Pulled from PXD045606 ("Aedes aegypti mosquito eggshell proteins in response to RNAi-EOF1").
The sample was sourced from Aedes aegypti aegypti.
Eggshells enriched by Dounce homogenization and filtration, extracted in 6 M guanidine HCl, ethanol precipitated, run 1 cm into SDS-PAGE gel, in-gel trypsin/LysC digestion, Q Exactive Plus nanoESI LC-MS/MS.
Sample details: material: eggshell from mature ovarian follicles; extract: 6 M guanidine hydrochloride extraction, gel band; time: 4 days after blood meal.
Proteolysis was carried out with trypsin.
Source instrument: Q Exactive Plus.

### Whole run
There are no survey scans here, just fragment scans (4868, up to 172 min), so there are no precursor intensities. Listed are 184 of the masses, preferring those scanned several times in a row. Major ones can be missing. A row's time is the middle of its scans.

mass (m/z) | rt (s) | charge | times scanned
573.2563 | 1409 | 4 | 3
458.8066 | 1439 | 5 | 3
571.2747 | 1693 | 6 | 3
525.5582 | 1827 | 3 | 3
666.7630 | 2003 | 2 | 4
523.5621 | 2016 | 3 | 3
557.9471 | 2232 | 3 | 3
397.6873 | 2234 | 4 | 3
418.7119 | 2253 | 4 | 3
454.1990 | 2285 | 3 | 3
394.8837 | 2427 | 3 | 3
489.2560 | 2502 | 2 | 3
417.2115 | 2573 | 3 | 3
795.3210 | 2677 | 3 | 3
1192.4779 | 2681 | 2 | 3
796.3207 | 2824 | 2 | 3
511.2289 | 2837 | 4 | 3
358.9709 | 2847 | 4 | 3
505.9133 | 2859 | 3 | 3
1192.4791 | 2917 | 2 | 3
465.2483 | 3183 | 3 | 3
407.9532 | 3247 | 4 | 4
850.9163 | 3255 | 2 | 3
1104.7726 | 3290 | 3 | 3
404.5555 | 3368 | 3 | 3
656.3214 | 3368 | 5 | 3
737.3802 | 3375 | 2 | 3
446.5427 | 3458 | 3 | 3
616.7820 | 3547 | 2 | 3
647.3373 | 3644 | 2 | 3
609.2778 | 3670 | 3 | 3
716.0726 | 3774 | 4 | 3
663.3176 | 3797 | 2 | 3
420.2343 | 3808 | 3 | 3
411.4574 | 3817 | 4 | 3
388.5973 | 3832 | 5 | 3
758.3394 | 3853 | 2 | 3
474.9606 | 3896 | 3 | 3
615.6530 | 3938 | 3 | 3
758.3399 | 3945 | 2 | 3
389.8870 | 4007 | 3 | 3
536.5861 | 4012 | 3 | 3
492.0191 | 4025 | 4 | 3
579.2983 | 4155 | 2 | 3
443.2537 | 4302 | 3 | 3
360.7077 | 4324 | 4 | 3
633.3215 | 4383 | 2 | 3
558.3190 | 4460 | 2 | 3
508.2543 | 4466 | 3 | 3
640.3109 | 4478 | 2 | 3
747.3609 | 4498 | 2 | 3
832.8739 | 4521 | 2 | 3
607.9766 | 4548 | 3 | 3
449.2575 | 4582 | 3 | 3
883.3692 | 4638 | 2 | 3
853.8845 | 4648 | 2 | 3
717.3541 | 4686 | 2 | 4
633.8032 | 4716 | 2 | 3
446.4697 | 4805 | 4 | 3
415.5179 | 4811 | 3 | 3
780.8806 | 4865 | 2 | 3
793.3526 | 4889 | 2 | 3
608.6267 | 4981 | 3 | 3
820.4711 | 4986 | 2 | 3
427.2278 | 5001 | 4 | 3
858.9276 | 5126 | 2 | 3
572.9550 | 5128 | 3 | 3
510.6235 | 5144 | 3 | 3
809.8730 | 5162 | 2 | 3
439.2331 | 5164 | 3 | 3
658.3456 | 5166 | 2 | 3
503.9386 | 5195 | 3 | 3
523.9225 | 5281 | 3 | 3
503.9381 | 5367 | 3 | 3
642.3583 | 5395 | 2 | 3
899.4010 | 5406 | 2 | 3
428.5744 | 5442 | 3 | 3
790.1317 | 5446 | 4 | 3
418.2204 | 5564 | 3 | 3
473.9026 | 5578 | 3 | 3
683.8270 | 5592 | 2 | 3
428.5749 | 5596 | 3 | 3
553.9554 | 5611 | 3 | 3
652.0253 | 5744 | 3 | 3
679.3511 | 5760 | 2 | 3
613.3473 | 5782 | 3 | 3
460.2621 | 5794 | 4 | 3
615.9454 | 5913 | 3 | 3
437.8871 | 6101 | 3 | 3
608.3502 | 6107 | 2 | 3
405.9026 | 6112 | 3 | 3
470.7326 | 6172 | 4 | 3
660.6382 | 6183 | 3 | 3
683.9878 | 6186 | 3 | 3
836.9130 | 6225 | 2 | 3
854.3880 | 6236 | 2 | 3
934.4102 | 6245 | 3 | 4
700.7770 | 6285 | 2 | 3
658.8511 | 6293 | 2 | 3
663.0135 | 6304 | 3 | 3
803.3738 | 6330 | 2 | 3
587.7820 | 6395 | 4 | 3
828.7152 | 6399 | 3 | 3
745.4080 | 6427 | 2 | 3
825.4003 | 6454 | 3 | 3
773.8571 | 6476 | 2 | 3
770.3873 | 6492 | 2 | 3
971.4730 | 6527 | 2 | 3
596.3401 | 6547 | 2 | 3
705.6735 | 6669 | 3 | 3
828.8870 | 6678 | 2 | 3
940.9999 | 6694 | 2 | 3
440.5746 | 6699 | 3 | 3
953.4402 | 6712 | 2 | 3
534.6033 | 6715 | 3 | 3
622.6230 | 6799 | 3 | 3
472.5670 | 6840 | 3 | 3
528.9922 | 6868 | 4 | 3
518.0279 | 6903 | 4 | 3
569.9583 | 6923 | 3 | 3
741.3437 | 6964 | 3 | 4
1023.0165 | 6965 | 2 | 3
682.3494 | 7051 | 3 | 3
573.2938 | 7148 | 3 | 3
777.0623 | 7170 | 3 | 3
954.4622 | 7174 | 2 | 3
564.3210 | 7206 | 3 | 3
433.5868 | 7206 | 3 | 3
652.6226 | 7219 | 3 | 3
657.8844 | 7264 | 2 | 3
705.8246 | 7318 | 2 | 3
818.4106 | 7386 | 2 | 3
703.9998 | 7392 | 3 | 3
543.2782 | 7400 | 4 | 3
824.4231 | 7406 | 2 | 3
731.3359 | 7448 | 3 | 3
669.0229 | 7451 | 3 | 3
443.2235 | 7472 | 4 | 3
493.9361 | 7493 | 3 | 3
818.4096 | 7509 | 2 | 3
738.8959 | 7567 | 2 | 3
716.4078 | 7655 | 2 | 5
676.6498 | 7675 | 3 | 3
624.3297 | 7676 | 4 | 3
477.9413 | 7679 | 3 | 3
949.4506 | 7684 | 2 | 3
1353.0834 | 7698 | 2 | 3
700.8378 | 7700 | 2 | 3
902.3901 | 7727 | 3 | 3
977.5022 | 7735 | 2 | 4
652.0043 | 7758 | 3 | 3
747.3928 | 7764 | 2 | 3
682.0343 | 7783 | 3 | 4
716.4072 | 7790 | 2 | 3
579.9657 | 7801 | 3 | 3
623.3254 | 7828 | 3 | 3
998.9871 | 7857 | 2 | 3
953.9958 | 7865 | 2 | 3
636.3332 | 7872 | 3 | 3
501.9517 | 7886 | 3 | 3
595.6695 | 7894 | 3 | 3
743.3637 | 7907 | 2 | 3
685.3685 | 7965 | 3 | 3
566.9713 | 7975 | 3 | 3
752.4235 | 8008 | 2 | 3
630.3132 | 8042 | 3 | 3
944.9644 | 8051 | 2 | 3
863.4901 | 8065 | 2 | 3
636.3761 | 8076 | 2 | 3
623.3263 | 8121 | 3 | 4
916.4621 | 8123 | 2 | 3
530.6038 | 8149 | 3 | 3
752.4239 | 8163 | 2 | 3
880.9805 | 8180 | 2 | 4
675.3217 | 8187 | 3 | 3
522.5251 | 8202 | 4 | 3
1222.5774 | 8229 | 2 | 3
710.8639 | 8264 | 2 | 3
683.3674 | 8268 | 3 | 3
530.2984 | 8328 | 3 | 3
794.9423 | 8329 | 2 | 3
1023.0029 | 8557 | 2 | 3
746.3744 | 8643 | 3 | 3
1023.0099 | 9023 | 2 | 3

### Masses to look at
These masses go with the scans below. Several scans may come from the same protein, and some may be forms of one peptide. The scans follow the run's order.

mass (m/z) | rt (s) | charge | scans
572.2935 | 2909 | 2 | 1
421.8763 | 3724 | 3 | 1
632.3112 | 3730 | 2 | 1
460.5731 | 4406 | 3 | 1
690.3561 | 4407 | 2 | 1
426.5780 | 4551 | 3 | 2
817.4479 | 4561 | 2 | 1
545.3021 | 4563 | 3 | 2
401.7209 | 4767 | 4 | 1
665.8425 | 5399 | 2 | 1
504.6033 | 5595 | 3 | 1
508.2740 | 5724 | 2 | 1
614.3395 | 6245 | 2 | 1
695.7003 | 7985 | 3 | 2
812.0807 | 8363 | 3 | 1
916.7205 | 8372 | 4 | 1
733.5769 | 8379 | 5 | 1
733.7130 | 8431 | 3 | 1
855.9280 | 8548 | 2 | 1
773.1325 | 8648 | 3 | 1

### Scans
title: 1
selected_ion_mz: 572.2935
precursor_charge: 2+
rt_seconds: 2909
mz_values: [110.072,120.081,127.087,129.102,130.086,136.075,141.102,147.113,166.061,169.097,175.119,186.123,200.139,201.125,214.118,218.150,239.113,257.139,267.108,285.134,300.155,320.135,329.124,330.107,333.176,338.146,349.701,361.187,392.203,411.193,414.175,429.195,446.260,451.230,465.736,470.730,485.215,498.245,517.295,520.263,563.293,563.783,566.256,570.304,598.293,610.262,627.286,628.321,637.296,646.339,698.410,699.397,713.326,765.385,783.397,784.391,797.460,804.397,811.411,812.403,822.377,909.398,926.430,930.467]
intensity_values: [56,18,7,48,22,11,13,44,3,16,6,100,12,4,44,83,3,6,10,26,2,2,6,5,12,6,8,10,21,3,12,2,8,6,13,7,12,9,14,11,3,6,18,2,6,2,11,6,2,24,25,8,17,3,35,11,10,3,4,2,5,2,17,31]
Peak annotations: 147.113 y1; 218.150 y2; 333.176 y3; 446.260 y4; 517.295 y5; 646.339 y6; 783.397 y7; 392.203 y7(2+); 930.467 y8; 465.736 y8(2+); 214.118 b2; 361.187 b3; 498.245 b4; 627.286 b5; 811.411 b7; 926.430 b8; 129.102 y1-H2O; 130.086 y1-NH3; 200.139 y2-H2O; 201.125 y2-NH3; 765.385 y7-H2O; 610.262 b5-NH3; 186.123 a2; 563.783 p-NH3(2+); 239.113 HE-CO internal; 257.139 FH-CO internal; 267.108 HE internal; 285.134 FH internal; 300.155 AID internal; 320.135 HEA-H2O internal; 338.146 HEA internal; 414.175 FHE internal; 429.195 EAID internal; 451.230 HEAI internal; 485.215 FHEA internal; 110.072 immonium H; 120.081 immonium F
Possible identities:
#1 NVFHEAIDAK [0.99]

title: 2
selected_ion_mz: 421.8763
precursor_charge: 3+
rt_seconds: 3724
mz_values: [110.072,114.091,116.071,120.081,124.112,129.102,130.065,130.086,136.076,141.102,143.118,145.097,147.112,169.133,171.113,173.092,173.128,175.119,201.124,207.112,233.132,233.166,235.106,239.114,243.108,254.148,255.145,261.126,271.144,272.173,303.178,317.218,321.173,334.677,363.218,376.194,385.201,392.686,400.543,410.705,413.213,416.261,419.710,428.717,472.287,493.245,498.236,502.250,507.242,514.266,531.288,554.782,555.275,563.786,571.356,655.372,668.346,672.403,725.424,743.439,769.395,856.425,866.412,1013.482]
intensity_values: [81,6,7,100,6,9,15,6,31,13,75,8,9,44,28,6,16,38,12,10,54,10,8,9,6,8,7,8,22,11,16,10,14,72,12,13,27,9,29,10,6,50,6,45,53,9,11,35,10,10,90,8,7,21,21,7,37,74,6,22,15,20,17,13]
Peak annotations: 175.119 y1; 303.178 y2; 416.261 y3; 531.288 y4; 668.346 y5; 334.677 y5(2+); 769.395 y6; 385.201 y6(2+); 856.425 y7; 428.717 y7(2+); 502.250 y8(2+); 261.126 b2; 514.266 y4-NH3; 376.194 y6-H2O(2+); 419.710 y7-H2O(2+); 493.245 y8-H2O(2+); 233.132 a2; 400.543 p-CH4SO(3+); 207.112 FS-CO internal; 235.106 FS internal; 239.114 TH internal; 110.072 immonium H; 120.081 immonium F
Possible identities:
#1 M(ox)LFSTHDLQR [0.99]

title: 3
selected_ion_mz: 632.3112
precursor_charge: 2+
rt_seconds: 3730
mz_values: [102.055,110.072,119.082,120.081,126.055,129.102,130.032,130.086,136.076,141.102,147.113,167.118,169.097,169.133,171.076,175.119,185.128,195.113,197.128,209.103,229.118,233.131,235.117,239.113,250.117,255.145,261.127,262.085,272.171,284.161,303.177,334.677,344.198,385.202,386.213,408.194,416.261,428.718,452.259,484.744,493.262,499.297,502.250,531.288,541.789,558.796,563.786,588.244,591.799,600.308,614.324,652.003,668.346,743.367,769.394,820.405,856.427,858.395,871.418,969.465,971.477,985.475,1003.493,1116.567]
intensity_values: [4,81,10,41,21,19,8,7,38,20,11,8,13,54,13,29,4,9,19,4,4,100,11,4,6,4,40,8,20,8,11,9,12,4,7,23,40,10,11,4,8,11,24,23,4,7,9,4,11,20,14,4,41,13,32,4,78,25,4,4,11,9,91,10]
The same neutral mass as scan 2, at another charge and at about the same time. Shared peaks include that scan's y4, y5, y5(2+), y6, y6(2+), y7, y7(2+) and y8(2+).
Peak annotations: 175.119 y1; 303.177 y2; 416.261 y3; 531.288 y4; 668.346 y5; 334.677 y5(2+); 769.394 y6; 385.202 y6(2+); 856.427 y7; 428.718 y7(2+); 1003.493 y8; 502.250 y8(2+); 558.796 y9(2+); 261.127 b2; 408.194 b3; 985.475 y8-H2O; 197.128 b2-CH4SO; 344.198 b3-CH4SO; 233.131 a2; 600.308 p-CH4SO(2+); 229.118 DL internal; 239.113 TH internal; 110.072 immonium H; 120.081 immonium F
Possible identities:
#1 M(ox)LFSTHDLQR [0.99]

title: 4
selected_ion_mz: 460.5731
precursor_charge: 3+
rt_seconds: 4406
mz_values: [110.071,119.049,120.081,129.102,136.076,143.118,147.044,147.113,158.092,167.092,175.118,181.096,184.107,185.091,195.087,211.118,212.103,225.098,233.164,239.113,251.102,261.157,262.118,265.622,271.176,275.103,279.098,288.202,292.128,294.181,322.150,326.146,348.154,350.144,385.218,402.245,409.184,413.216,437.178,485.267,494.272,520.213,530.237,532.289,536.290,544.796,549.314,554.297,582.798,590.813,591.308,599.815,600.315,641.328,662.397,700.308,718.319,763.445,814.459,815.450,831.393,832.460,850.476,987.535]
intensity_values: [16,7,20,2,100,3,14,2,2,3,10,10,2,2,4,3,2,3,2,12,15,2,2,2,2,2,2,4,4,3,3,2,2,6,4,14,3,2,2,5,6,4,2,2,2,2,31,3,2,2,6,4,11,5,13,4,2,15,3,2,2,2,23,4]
Peak annotations: 175.118 y1; 288.202 y2; 402.245 y3; 549.314 y4; 662.397 y5; 763.445 y6; 850.476 y7; 987.535 y8; 494.272 y8(2+); 544.796 y9(2+); 292.128 b2; 530.237 b4; 265.622 b4(2+); 718.319 b6; 831.393 b7; 158.092 y1-NH3; 271.176 y2-NH3; 385.218 y3-NH3; 532.289 y4-NH3; 832.460 y7-H2O; 485.267 y8-H2O(2+); 599.815 y10-H2O(2+); 600.315 y10-NH3(2+); 275.103 b2-NH3; 700.308 b6-H2O; 211.118 TH-CO internal; 225.098 HS internal; 233.164 LF-CO internal; 239.113 TH internal; 261.157 LF internal; 262.118 FN internal; 326.146 THS internal; 110.071 immonium H; 120.081 immonium F; 136.076 immonium Y
Possible identities:
#1 YQTHSTLFNLR [0.99]

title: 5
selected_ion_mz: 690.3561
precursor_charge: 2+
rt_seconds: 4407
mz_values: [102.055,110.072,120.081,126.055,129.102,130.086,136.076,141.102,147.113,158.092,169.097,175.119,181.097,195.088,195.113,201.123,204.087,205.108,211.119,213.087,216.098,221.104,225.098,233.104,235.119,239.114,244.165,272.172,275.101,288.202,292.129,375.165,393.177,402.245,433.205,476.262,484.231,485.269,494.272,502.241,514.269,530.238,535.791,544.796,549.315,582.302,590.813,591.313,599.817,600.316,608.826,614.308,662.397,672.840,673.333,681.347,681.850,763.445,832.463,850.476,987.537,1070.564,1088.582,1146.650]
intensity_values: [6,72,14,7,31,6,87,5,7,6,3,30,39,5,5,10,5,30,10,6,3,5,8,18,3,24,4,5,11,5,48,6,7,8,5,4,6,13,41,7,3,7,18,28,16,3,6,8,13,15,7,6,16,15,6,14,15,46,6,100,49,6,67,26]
Same neutral mass as scan 4, in a different charge state and at about the same time. The peaks in common include scan 4's y3, y4, y5, y6, y7, y8, y8(2+) and y9(2+).
Peak annotations: 175.119 y1; 288.202 y2; 402.245 y3; 549.315 y4; 662.397 y5; 763.445 y6; 850.476 y7; 987.537 y8; 494.272 y8(2+); 1088.582 y9; 544.796 y9(2+); 608.826 y10(2+); 292.129 b2; 393.177 b3; 530.238 b4; 158.092 y1-NH3; 832.463 y7-H2O; 485.269 y8-H2O(2+); 1070.564 y9-H2O; 535.791 y9-H2O(2+); 599.817 y10-H2O(2+); 600.316 y10-NH3(2+); 275.101 b2-NH3; 375.165 b3-H2O; 502.241 a4; 681.347 p-H2O(2+); 211.119 TH-CO internal; 221.104 TH-H2O internal; 225.098 HS internal; 239.114 TH internal; 110.072 immonium H; 120.081 immonium F; 136.076 immonium Y; 681.850 p-H2O(2+)+i
Possible identities:
#1 YQTHSTLFNLR [0.99]

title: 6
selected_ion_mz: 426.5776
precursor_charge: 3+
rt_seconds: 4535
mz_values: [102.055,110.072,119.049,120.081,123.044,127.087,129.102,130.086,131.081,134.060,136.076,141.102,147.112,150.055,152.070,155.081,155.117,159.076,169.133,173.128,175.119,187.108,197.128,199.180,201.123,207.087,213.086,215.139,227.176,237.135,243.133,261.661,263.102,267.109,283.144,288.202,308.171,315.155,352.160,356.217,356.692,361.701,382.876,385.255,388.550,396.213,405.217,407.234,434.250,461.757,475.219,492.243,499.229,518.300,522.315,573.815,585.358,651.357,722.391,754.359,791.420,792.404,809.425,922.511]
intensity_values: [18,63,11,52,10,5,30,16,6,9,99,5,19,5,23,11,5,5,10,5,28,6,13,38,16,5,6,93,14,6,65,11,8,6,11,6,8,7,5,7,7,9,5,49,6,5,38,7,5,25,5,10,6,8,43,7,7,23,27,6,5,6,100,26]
Peak annotations: 175.119 y1; 288.202 y2; 385.255 y3; 522.315 y4; 261.661 y4(2+); 651.357 y5; 722.391 y6; 361.701 y6(2+); 809.425 y7; 405.217 y7(2+); 922.511 y8; 461.757 y8(2+); 518.300 y9(2+); 243.133 b2; 356.217 b3; 791.420 y7-H2O; 792.404 y7-NH3; 396.213 y7-H2O(2+); 573.815 y10-H2O(2+); 215.139 a2; 131.081 SA-CO internal; 159.076 SA internal; 173.128 LS-CO internal; 199.180 LL-CO internal; 201.123 LS internal; 227.176 LL internal; 267.109 EH internal; 102.055 immonium E; 110.072 immonium H
Possible identities:
#1 IELLSAEHPIR [0.99]

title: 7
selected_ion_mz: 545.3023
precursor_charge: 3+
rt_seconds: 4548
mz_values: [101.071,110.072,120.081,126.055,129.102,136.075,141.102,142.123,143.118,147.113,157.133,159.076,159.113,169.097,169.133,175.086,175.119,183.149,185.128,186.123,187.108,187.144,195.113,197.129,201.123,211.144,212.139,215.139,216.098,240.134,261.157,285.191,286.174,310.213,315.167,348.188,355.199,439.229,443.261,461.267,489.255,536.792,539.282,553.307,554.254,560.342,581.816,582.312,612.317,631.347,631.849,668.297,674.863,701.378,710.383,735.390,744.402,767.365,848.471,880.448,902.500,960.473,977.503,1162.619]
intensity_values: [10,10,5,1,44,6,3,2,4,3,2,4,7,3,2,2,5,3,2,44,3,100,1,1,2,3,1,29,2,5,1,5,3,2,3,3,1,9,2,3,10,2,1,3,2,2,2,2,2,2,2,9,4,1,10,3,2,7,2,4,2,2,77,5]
Peak annotations: 175.119 y1; 439.229 y3; 554.254 y4; 668.297 y5; 767.365 y6; 880.448 y7; 977.503 y8; 489.255 y8(2+); 553.307 y9(2+); 1162.619 y10; 581.816 y10(2+); 631.347 y11(2+); 674.863 y12(2+); 710.383 y13(2+); 215.139 b2; 286.174 b3; 960.473 y8-NH3; 701.378 y13-H2O(2+); 197.129 b2-H2O; 355.199 b4-H2O; 187.144 a2; 157.133 LA-CO internal; 159.076 AS internal; 159.113 SV-CO internal; 169.097 SV-H2O internal; 183.149 PL-CO internal; 185.128 LA internal; 186.123 GK internal; 187.108 SV internal; 211.144 PL internal; 285.191 VGK internal; 310.213 PLV internal; 315.167 ASVG internal; 539.282 PLVND internal; 136.075 immonium Y; 582.312 y10(2+)+i; 631.849 y11(2+)+i
Possible identities:
#1 TLASVGKPLVNDYTR [0.99]

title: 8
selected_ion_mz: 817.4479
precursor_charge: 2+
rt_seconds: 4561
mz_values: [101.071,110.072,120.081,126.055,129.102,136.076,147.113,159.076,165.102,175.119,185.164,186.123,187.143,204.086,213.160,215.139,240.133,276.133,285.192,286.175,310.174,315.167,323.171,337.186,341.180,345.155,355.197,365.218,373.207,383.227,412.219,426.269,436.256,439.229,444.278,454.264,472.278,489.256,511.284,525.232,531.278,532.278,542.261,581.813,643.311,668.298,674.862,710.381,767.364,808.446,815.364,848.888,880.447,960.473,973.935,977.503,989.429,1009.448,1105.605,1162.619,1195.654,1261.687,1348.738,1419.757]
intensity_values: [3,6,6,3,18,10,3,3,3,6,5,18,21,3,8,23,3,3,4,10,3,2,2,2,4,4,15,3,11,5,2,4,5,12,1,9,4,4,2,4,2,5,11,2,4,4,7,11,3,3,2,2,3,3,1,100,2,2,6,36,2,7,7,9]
Same neutral mass as scan 7, at another charge and at about the same time. The peaks in common include that scan's y6, y7, y8, y8(2+), y10, y10(2+), y12(2+) and y13(2+).
Peak annotations: 175.119 y1; 439.229 y3; 668.298 y5; 767.364 y6; 880.447 y7; 977.503 y8; 489.256 y8(2+); 1105.605 y9; 1162.619 y10; 581.813 y10(2+); 1261.687 y11; 674.862 y12(2+); 1419.757 y13; 710.381 y13(2+); 215.139 b2; 286.175 b3; 373.207 b4; 472.278 b5; 960.473 y8-NH3; 355.197 b4-H2O; 454.264 b5-H2O; 511.284 b6-H2O; 187.143 a2; 444.278 a5; 808.446 p-H2O(2+); 159.076 AS internal; 185.164 LV-CO internal; 186.123 GK internal; 213.160 LV internal; 285.192 VGK internal; 315.167 ASVG internal; 136.076 immonium Y
Possible identities:
#1 TLASVGKPLVNDYTR [0.99]

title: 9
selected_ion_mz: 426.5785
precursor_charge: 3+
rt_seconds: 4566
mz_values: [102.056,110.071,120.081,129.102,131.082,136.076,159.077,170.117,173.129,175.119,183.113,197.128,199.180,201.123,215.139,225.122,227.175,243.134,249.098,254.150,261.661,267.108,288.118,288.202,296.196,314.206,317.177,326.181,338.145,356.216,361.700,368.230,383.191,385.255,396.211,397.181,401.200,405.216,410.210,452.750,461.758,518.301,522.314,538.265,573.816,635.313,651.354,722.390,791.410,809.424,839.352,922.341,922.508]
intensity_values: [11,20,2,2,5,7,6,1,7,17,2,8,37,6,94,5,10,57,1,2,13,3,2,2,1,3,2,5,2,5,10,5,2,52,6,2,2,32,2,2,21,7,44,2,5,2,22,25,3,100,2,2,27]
The same precursor as scan 6. The peaks in common include scan 6's y5, y6, y6(2+), y7, y7(2+), y8, y8(2+) and y9(2+).
Peak annotations: 175.119 y1; 288.202 y2; 385.255 y3; 522.314 y4; 261.661 y4(2+); 651.354 y5; 326.181 y5(2+); 722.390 y6; 361.700 y6(2+); 809.424 y7; 405.216 y7(2+); 922.508 y8; 461.758 y8(2+); 518.301 y9(2+); 243.134 b2; 356.216 b3; 368.230 y3-NH3; 317.177 y5-H2O(2+); 791.410 y7-H2O; 396.211 y7-H2O(2+); 452.750 y8-H2O(2+); 573.816 y10-H2O(2+); 225.122 b2-H2O; 215.139 a2; 131.082 SA-CO internal; 159.077 SA internal; 173.129 LS-CO internal; 183.113 LS-H2O internal; 199.180 LL-CO internal; 201.123 LS internal; 227.175 LL internal; 249.098 EH-H2O internal; 267.108 EH internal; 288.118 SAE internal; 296.196 LLS-H2O internal; 314.206 LLS internal; 338.145 AEH internal; 401.200 LSAE internal; 102.056 immonium E; 110.071 immonium H
Possible identities:
#1 IELLSAEHPIR [0.99]

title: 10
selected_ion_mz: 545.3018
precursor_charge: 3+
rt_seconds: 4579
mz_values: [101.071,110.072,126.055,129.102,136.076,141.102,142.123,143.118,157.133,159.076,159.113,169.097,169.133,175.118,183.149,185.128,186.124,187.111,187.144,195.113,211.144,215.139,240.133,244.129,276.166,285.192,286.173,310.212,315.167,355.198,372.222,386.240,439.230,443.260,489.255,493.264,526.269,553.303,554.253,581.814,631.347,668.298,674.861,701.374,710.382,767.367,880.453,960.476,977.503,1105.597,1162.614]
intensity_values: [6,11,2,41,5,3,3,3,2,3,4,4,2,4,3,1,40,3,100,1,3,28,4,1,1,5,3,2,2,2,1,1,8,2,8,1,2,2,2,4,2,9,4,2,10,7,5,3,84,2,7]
The same precursor as scan 7. Shared peaks include that scan's y8, y8(2+), y9(2+), y10, y10(2+), y11(2+), y12(2+) and y13(2+).
Peak annotations: 175.118 y1; 276.166 y2; 439.230 y3; 554.253 y4; 668.298 y5; 767.367 y6; 880.453 y7; 977.503 y8; 489.255 y8(2+); 1105.597 y9; 553.303 y9(2+); 1162.614 y10; 581.814 y10(2+); 631.347 y11(2+); 674.861 y12(2+); 710.382 y13(2+); 215.139 b2; 286.173 b3; 960.476 y8-NH3; 701.374 y13-H2O(2+); 355.198 b4-H2O; 187.144 a2; 157.133 LA-CO internal; 159.076 AS internal; 183.149 PL-CO internal; 185.128 LA internal; 186.124 GK internal; 211.144 PL internal; 244.129 SVG internal; 285.192 VGK internal; 310.212 PLV internal; 315.167 ASVG internal; 372.222 SVGK internal; 136.076 immonium Y
Possible identities:
#1 TLASVGKPLVNDYTR [0.99]

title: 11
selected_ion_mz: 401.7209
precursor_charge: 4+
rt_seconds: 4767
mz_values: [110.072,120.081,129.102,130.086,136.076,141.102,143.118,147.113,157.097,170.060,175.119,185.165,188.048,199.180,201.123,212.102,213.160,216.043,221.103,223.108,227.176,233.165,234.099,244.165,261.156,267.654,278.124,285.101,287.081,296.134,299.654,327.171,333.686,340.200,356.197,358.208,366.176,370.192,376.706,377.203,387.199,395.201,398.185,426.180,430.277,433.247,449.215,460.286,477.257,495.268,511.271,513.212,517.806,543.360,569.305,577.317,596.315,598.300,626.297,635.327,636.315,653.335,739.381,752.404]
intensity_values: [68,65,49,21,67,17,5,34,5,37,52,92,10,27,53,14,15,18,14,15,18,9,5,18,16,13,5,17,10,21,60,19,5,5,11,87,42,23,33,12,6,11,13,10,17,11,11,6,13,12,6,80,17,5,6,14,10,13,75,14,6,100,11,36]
Peak annotations: 147.113 y1; 261.156 y2; 358.208 y3; 495.268 y4; 596.315 y5; 653.335 y6; 327.171 y6(2+); 752.404 y7; 376.706 y7(2+); 433.247 y8(2+); 366.176 b3; 513.212 b4; 626.297 b5; 739.381 b6; 370.192 b6(2+); 129.102 y1-H2O; 130.086 y1-NH3; 340.200 y3-H2O; 477.257 y4-H2O; 635.327 y6-H2O; 636.315 y6-NH3; 449.215 b4-CH4SO; 201.123 a2; 598.300 a5; 157.097 VG internal; 185.165 LV-CO internal; 199.180 IL-CO internal; 212.102 PN internal; 213.160 LV internal; 227.176 IL internal; 278.124 GTH-H2O internal; 285.101 HM(ox) internal; 296.134 GTH internal; 395.201 VGTH internal; 398.185 IHM(ox) internal; 511.271 IHM(ox)I internal; 110.072 immonium H
Possible identities:
#1 DIHM(ox)ILLVGTHPNK [0.99]

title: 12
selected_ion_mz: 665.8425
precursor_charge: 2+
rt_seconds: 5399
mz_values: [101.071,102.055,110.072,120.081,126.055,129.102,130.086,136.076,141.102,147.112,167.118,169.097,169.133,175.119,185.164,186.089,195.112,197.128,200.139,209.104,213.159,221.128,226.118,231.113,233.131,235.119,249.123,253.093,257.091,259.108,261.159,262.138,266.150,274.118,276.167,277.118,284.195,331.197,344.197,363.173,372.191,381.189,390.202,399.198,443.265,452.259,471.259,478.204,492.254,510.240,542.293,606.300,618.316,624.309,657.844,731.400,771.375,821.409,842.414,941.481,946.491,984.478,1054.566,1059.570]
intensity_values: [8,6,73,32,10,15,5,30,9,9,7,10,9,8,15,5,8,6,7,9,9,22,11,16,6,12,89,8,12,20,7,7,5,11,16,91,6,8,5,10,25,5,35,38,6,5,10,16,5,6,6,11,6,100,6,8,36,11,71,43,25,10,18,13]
Peak annotations: 147.112 y1; 262.138 y2; 399.198 y3; 624.309 y5; 771.375 y6; 842.414 y7; 941.481 y8; 1054.566 y9; 277.118 b2; 390.202 b3; 129.102 y1-H2O; 130.086 y1-NH3; 381.189 y3-H2O; 606.300 y5-H2O; 259.108 b2-H2O; 372.191 b3-H2O; 471.259 b4-H2O; 542.293 b5-H2O; 102.055 a1; 249.123 a2; 185.164 LV-CO internal; 213.159 LV internal; 226.118 PQ internal; 253.093 HD internal; 261.159 FL internal; 284.195 LVA internal; 478.204 PQHD internal; 101.071 immonium Q; 110.072 immonium H; 120.081 immonium F
Possible identities:
#1 EFLVAFPQHDK [0.99]

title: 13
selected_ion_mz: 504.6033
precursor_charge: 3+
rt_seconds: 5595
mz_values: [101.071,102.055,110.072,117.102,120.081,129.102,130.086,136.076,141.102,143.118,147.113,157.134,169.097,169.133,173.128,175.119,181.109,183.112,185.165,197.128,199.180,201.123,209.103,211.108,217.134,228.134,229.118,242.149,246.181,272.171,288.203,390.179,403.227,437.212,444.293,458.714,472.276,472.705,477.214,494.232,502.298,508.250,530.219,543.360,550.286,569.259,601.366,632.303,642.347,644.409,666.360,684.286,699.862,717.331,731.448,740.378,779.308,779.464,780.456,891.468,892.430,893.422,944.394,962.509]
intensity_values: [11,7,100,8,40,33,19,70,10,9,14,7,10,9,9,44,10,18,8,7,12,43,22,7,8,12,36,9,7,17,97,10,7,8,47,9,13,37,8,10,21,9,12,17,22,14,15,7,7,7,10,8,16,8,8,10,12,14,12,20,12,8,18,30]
Peak annotations: 175.119 y1; 444.293 y4; 543.360 y5; 644.409 y6; 731.448 y7; 891.468 y8; 962.509 y9; 550.286 y10(2+); 642.347 y12(2+); 699.862 y13(2+); 229.118 b2; 211.108 b2-H2O; 201.123 a2; 437.212 DLAH internal; 110.072 immonium H
Possible identities:
#1 LDLAHAC(cam)STVGLVR [0.99]

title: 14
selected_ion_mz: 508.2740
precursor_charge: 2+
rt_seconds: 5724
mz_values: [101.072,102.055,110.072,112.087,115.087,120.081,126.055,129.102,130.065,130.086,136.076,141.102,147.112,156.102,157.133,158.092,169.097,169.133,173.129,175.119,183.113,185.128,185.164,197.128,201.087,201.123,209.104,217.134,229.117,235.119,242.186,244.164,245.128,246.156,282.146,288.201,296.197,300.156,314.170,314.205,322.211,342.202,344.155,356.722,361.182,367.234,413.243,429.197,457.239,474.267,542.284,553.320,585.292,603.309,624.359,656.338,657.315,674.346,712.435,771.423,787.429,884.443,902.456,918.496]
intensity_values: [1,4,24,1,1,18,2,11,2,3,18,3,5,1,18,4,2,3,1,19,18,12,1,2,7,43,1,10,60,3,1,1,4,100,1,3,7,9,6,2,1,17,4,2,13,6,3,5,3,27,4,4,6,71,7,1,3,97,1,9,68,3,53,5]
Peak annotations: 175.119 y1; 246.156 y2; 361.182 y3; 474.267 y4; 603.309 y5; 674.346 y6; 787.429 y7; 902.456 y8; 229.117 b2; 342.202 b3; 413.243 b4; 542.284 b5; 158.092 y1-NH3; 344.155 y3-NH3; 457.239 y4-NH3; 656.338 y6-H2O; 657.315 y6-NH3; 884.443 y8-H2O; 201.123 a2; 314.205 a3; 157.133 LA-CO internal; 185.128 LA internal; 201.087 AE internal; 300.156 DLA internal; 314.170 LAE internal; 429.197 DLAE internal; 102.055 immonium E; 112.087 immonium R-NH3
Possible identities:
#1 LDLAELDAR [0.99]

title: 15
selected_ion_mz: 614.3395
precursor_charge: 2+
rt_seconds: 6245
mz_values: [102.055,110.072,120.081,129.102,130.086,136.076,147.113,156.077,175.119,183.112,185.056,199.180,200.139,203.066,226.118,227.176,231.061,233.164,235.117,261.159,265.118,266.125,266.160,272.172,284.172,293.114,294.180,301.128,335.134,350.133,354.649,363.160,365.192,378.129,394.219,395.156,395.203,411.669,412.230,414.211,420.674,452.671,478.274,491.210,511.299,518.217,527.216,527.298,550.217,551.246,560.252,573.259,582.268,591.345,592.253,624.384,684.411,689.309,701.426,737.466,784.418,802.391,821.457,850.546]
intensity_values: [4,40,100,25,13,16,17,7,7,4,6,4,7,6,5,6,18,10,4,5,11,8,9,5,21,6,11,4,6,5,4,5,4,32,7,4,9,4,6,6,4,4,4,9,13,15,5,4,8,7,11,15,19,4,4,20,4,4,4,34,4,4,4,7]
Peak annotations: 147.113 y1; 284.172 y2; 412.230 y3; 511.299 y4; 624.384 y5; 737.466 y6; 850.546 y7; 231.061 b2; 378.129 b3; 491.210 b4; 129.102 y1-H2O; 130.086 y1-NH3; 266.160 y2-H2O; 394.219 y3-H2O; 395.203 y3-NH3; 203.066 a2; 350.133 a3; 199.180 IL-CO internal; 227.176 IL internal; 233.164 FI-CO internal; 261.159 FI internal; 266.125 QH internal; 365.192 VQH internal; 478.274 LVQH internal; 110.072 immonium H; 120.081 immonium F
Possible identities:
#1 DDFILLVQHK [0.99]

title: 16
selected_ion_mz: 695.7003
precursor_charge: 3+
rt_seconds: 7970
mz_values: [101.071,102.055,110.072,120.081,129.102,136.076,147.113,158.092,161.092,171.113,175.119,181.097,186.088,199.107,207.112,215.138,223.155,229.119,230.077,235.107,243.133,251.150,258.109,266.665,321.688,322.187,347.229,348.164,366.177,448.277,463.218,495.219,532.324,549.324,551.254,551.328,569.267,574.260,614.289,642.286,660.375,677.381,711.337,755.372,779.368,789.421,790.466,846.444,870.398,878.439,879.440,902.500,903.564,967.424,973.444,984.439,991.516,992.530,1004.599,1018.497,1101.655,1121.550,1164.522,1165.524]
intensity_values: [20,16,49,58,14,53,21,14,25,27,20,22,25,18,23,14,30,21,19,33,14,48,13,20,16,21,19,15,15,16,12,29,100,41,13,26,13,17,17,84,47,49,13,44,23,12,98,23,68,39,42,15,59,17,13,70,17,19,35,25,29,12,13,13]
Peak annotations: 147.113 y1; 347.229 y3; 448.277 y4; 549.324 y5; 677.381 y6; 790.466 y7; 1004.599 y9; 1101.655 y10; 551.328 y10(2+); 251.150 b2; 366.177 b3; 495.219 b4; 642.286 b5; 755.372 b6; 870.398 b7; 984.439 b8; 129.102 y1-H2O; 348.164 b3-H2O; 967.424 b8-NH3; 1164.522 b10-H2O; 1165.524 b10-NH3; 223.155 a2; 614.289 a5; 171.113 PT-CO internal; 181.097 PT-H2O internal; 199.107 PT internal; 215.138 TL internal; 229.119 LD internal; 230.077 DN internal; 101.071 immonium Q; 102.055 immonium E; 110.072 immonium H; 120.081 immonium F
Possible identities:
#1 HLDEFLDNPTLLQTTSIK [0.99]

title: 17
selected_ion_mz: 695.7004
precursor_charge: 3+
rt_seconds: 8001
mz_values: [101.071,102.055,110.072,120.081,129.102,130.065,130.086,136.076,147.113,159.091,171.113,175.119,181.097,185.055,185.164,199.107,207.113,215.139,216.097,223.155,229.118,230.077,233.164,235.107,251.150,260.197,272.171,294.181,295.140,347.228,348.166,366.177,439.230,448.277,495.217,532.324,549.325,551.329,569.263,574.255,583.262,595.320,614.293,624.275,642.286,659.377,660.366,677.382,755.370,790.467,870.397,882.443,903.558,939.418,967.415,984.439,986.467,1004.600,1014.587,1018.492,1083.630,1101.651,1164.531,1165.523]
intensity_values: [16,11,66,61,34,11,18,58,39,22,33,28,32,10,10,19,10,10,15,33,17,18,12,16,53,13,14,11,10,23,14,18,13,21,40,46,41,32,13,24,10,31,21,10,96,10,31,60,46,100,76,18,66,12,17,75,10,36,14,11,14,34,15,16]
Same precursor as scan 16. Shared peaks include that scan's y3, y4, y5, y6, y7, y9, y10 and y10(2+).
Peak annotations: 147.113 y1; 260.197 y2; 347.228 y3; 448.277 y4; 549.325 y5; 677.382 y6; 790.467 y7; 903.558 y8; 1004.600 y9; 1101.651 y10; 551.329 y10(2+); 251.150 b2; 366.177 b3; 495.217 b4; 642.286 b5; 755.370 b6; 870.397 b7; 984.439 b8; 129.102 y1-H2O; 130.086 y1-NH3; 659.377 y6-H2O; 1083.630 y10-H2O; 348.166 b3-H2O; 624.275 b5-H2O; 967.415 b8-NH3; 1164.531 b10-H2O; 1165.523 b10-NH3; 583.262 b10-NH3(2+); 223.155 a2; 614.293 a5; 171.113 PT-CO internal; 181.097 PT-H2O internal; 199.107 PT internal; 215.139 TL internal; 229.118 LD internal; 230.077 DN internal; 101.071 immonium Q; 102.055 immonium E; 110.072 immonium H; 120.081 immonium F
Possible identities:
#1 HLDEFLDNPTLLQTTSIK [0.99]

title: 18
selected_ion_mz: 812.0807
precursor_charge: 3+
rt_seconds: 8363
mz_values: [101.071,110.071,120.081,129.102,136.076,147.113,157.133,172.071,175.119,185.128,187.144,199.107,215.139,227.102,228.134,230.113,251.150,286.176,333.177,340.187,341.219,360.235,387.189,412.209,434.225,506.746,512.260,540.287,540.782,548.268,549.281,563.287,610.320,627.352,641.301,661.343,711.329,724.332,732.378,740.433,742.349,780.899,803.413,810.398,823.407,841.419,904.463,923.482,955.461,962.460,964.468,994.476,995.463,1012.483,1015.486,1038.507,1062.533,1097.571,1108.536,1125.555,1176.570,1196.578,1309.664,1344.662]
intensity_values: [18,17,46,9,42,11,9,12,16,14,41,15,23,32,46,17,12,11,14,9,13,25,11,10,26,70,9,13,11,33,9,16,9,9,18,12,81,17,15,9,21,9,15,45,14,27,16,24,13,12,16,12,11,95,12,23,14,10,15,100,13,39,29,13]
Peak annotations: 147.113 y1; 333.177 y3; 434.225 y4; 548.268 y5; 711.329 y6; 810.398 y7; 923.482 y8; 1038.507 y9; 1196.578 y11; 251.150 b2; 512.260 b4; 641.301 b5; 742.349 b6; 841.419 b7; 955.461 b8; 1012.483 b9; 506.746 b9(2+); 563.287 b10(2+); 129.102 y1-H2O; 823.407 b7-H2O; 412.209 b7-H2O(2+); 994.476 b9-H2O; 995.463 b9-NH3; 1108.536 b10-NH3; 157.133 LA-CO internal; 172.071 NG internal; 185.128 LA internal; 228.134 LN internal; 387.189 LASD internal; 110.071 immonium H; 120.081 immonium F; 136.076 immonium Y
Possible identities:
#1 HLNFETVNGILASDLVYNTGEK [0.99]

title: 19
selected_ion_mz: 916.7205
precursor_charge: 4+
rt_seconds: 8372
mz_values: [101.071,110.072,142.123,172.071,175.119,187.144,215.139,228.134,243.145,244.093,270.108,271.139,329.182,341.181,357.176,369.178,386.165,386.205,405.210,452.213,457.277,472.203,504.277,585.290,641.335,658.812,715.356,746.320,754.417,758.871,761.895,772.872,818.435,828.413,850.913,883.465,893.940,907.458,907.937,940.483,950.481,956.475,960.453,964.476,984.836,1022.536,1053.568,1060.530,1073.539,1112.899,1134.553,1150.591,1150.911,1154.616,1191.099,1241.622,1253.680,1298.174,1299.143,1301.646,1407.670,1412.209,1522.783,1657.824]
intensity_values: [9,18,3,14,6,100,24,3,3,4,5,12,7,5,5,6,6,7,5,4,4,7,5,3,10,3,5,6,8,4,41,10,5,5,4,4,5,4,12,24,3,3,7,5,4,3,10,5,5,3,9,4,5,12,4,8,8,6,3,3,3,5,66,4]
Peak annotations: 175.119 y1; 405.210 y3; 504.277 y4; 641.335 y5; 754.417 y6; 883.465 y7; 940.483 y8; 1053.568 y9; 1154.616 y10; 1253.680 y11; 1522.783 y14; 761.895 y14(2+); 818.435 y15(2+); 1134.553 y20(2+); 1191.099 y21(2+); 1241.622 y22(2+); 1298.174 y23(2+); 1412.209 y25(2+); 1060.530 y28(3+); 1150.591 y31(3+); 215.139 b2; 329.182 b3; 386.205 b4; 956.475 b9; 369.178 b4-NH3; 187.144 a2; 172.071 NG internal; 228.134 IN internal; 244.093 QD internal; 270.108 PGD internal; 271.139 NGV internal; 357.176 DLQ internal; 386.165 NGVD internal; 472.203 DLQD internal; 101.071 immonium Q; 110.072 immonium H
Possible identities:
#1 TINGVDLQDIITLHDDQHIPGDVTIGELHVTER [0.99]

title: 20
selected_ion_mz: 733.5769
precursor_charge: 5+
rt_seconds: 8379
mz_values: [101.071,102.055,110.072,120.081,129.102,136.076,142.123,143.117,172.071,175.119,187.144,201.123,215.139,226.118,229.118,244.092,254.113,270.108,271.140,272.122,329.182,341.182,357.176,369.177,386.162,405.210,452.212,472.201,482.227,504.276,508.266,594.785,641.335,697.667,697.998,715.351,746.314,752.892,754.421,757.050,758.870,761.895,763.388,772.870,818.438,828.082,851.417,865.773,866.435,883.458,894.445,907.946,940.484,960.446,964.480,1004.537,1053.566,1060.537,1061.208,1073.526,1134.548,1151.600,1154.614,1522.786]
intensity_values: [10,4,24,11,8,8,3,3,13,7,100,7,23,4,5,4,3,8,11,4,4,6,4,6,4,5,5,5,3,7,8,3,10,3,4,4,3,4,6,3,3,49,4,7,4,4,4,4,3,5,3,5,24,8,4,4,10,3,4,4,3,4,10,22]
The same neutral mass as scan 19, in a different charge state and at about the same time. The peaks in common include scan 19's y8, y9, y10, y14, y14(2+), y15(2+), y20(2+) and y28(3+).
Peak annotations: 175.119 y1; 405.210 y3; 504.276 y4; 641.335 y5; 754.421 y6; 883.458 y7; 940.484 y8; 1053.566 y9; 1154.614 y10; 1522.786 y14; 761.895 y14(2+); 508.266 y14(3+); 818.438 y15(2+); 1134.548 y20(2+); 828.082 y22(3+); 865.773 y23(3+); 1060.537 y28(3+); 215.139 b2; 329.182 b3; 866.435 y7-NH3; 752.892 y14-H2O(2+); 369.177 b4-NH3; 187.144 a2; 172.071 NG internal; 201.123 VT internal; 229.118 DL internal; 244.092 QD internal; 270.108 PGD internal; 271.140 NGV internal; 272.122 GVD internal; 357.176 DLQ internal; 472.201 DLQD internal; 101.071 immonium Q; 102.055 immonium E; 110.072 immonium H
Possible identities:
#1 TINGVDLQDIITLHDDQHIPGDVTIGELHVTER [0.99]

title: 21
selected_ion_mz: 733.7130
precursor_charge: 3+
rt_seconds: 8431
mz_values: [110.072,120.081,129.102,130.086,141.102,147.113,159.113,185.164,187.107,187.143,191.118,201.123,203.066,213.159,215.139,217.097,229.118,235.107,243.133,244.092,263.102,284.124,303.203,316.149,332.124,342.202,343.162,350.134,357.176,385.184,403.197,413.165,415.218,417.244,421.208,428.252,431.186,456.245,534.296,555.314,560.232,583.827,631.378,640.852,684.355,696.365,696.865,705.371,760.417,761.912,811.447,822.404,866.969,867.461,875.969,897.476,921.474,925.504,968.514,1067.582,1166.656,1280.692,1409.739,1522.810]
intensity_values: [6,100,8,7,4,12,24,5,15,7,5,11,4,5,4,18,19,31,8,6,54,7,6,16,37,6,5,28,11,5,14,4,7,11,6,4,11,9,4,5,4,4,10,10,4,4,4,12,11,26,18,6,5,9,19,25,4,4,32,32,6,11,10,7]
Peak annotations: 147.113 y1; 303.203 y3; 417.244 y4; 631.378 y6; 760.417 y7; 897.476 y8; 968.514 y9; 1067.582 y10; 534.296 y10(2+); 1166.656 y11; 583.827 y11(2+); 1280.692 y12; 640.852 y12(2+); 1409.739 y13; 705.371 y13(2+); 1522.810 y14; 761.912 y14(2+); 811.447 y15(2+); 875.969 y16(2+); 925.504 y17(2+); 263.102 b2; 350.134 b3; 129.102 y1-H2O; 130.086 y1-NH3; 696.365 y13-H2O(2+); 696.865 y13-NH3(2+); 866.969 y16-H2O(2+); 867.461 y16-NH3(2+); 332.124 b3-H2O; 560.232 b5-H2O; 235.107 a2; 159.113 SV-CO internal; 185.164 VL-CO internal; 187.107 SV internal; 187.143 TI-CO internal; 201.123 VE-CO internal; 203.066 DS internal; 213.159 VL internal; 215.139 TI internal; 229.118 VE internal; 243.133 LE internal; 244.092 EN internal; 316.149 SVE internal; 342.202 EVL internal; 343.162 ENV internal; 357.176 LEN internal; 415.218 SVEV internal; 456.245 VLEN internal; 110.072 immonium H; 120.081 immonium F
Possible identities:
#1 FDSVEVLENVVAHETINGVK [0.99]

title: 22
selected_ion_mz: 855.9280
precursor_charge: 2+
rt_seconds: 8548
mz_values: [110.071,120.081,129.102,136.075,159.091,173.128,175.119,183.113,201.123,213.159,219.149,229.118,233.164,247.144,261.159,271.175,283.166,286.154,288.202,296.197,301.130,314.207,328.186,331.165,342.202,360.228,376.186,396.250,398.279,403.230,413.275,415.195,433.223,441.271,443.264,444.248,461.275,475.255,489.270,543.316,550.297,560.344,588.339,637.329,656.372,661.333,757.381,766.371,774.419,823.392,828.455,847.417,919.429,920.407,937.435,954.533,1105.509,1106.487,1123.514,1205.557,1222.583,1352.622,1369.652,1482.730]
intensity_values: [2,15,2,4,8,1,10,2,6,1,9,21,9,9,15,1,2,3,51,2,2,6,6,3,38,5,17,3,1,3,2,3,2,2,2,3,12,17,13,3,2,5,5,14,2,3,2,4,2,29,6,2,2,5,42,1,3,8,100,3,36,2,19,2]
Peak annotations: 175.119 y1; 288.202 y2; 403.230 y3; 550.297 y4; 637.329 y5; 766.371 y6; 823.392 y7; 937.435 y8; 1123.514 y9; 1222.583 y10; 1369.652 y11; 1482.730 y12; 229.118 b2; 342.202 b3; 489.270 b4; 588.339 b5; 774.419 b6; 271.175 y2-NH3; 919.429 y8-H2O; 920.407 y8-NH3; 1105.509 y9-H2O; 1106.487 y9-NH3; 1205.557 y10-NH3; 1352.622 y11-NH3; 201.123 a2; 314.207 a3; 461.275 a4; 560.344 a5; 847.417 p-NH3(2+); 219.149 FV-CO internal; 233.164 IF-CO internal; 247.144 FV internal; 261.159 IF internal; 286.154 VW internal; 301.130 WN internal; 360.228 IFV internal; 376.186 DIF internal; 433.223 FVW internal; 475.255 DIFV internal; 120.081 immonium F; 159.091 immonium W
Possible identities:
#1 LDIFVWNGESFDLR [0.99]

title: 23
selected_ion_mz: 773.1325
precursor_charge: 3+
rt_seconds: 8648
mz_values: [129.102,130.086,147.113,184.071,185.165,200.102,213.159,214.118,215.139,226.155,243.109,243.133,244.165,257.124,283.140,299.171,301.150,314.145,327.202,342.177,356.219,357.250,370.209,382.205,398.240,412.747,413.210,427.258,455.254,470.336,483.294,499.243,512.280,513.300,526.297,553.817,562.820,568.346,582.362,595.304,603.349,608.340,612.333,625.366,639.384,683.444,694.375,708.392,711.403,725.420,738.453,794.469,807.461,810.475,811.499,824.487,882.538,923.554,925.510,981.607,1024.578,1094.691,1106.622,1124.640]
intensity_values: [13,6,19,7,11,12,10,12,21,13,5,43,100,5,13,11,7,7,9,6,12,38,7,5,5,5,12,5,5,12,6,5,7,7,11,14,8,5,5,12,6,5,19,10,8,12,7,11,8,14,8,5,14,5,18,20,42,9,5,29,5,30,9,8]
Peak annotations: 147.113 y1; 244.165 y2; 357.250 y3; 470.336 y4; 683.444 y6; 811.499 y7; 882.538 y8; 981.607 y9; 1094.691 y10; 243.133 b2; 356.219 b3; 427.258 b4; 612.333 b6; 725.420 b7; 824.487 b8; 923.554 b9; 1124.640 b11; 129.102 y1-H2O; 130.086 y1-NH3; 226.155 y2-H2O; 794.469 y7-NH3; 738.453 y14-H2O(2+); 595.304 b6-NH3; 708.392 b7-NH3; 807.461 b8-NH3; 1106.622 b11-H2O; 215.139 a2; 185.165 LV-CO internal; 200.102 AQ internal; 213.159 LV internal; 214.118 VN internal; 243.109 QN internal; 257.124 ANA internal; 283.140 VNS-H2O internal; 299.171 LAN internal; 301.150 VNS internal; 314.145 AQN internal; 327.202 NVI internal; 342.177 QNV internal; 370.209 LANA internal; 398.240 NALV internal
Possible identities:
#1 IELANALVVNSVLVAQNVILPK [0.99]

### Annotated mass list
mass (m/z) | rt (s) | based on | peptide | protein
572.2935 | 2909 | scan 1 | NVFHEAIDAK | AAEL008829-PA (A0A1S4FKP5)
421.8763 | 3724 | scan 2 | M(ox)LFSTHDLQR | AAEL008829-PA (A0A1S4FKP5)
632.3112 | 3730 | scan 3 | M(ox)LFSTHDLQR | AAEL008829-PA (A0A1S4FKP5)
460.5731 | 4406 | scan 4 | YQTHSTLFNLR | AAEL008829-PA (A0A1S4FKP5)
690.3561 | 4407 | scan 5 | YQTHSTLFNLR | AAEL008829-PA (A0A1S4FKP5)
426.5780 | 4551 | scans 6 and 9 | IELLSAEHPIR | AAEL008829-PA (A0A1S4FKP5)
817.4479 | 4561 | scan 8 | TLASVGKPLVNDYTR | AAEL008829-PA (A0A1S4FKP5)
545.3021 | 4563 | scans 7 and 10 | TLASVGKPLVNDYTR | AAEL008829-PA (A0A1S4FKP5)
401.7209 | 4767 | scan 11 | DIHM(ox)ILLVGTHPNK | AAEL008829-PA (A0A1S4FKP5)
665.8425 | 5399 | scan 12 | EFLVAFPQHDK | AAEL008829-PA (A0A1S4FKP5)
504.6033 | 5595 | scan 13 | LDLAHAC(cam)STVGLVR | AAEL008829-PA (A0A1S4FKP5)
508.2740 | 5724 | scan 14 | LDLAELDAR | AAEL008829-PA (A0A1S4FKP5)
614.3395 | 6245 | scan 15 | DDFILLVQHK | AAEL008829-PA (A0A1S4FKP5)
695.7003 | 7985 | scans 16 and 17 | HLDEFLDNPTLLQTTSIK | AAEL008829-PA (A0A1S4FKP5)
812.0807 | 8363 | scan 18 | HLNFETVNGILASDLVYNTGEK | AAEL008829-PA (A0A1S4FKP5)
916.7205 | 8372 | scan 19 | TINGVDLQDIITLHDDQHIPGDVTIGELHVTER | AAEL008829-PA (A0A1S4FKP5)
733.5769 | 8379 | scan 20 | TINGVDLQDIITLHDDQHIPGDVTIGELHVTER | AAEL008829-PA (A0A1S4FKP5)
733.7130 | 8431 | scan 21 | FDSVEVLENVVAHETINGVK | AAEL008829-PA (A0A1S4FKP5)
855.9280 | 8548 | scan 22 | LDIFVWNGESFDLR | AAEL008829-PA (A0A1S4FKP5)
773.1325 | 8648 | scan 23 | IELANALVVNSVLVAQNVILPK | AAEL008829-PA (A0A1S4FKP5)

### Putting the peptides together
- Scans 1, 2, 3, 4, 5, 6, 7, 8, 9, 10, 11, 12, 13, 14, 15, 16, 17, 18, 19, 20, 21, 22 and 23: 16 peptides of AAEL008829-PA (AaeL_AAEL008829, A0A1S4FKP5). These scans cover residues 96-105, 114-128, 257-270, 294-307, 311-321, 405-438, 485-506, 685-728, 756-784, 894-926 and 937-954 of its 2198 residues.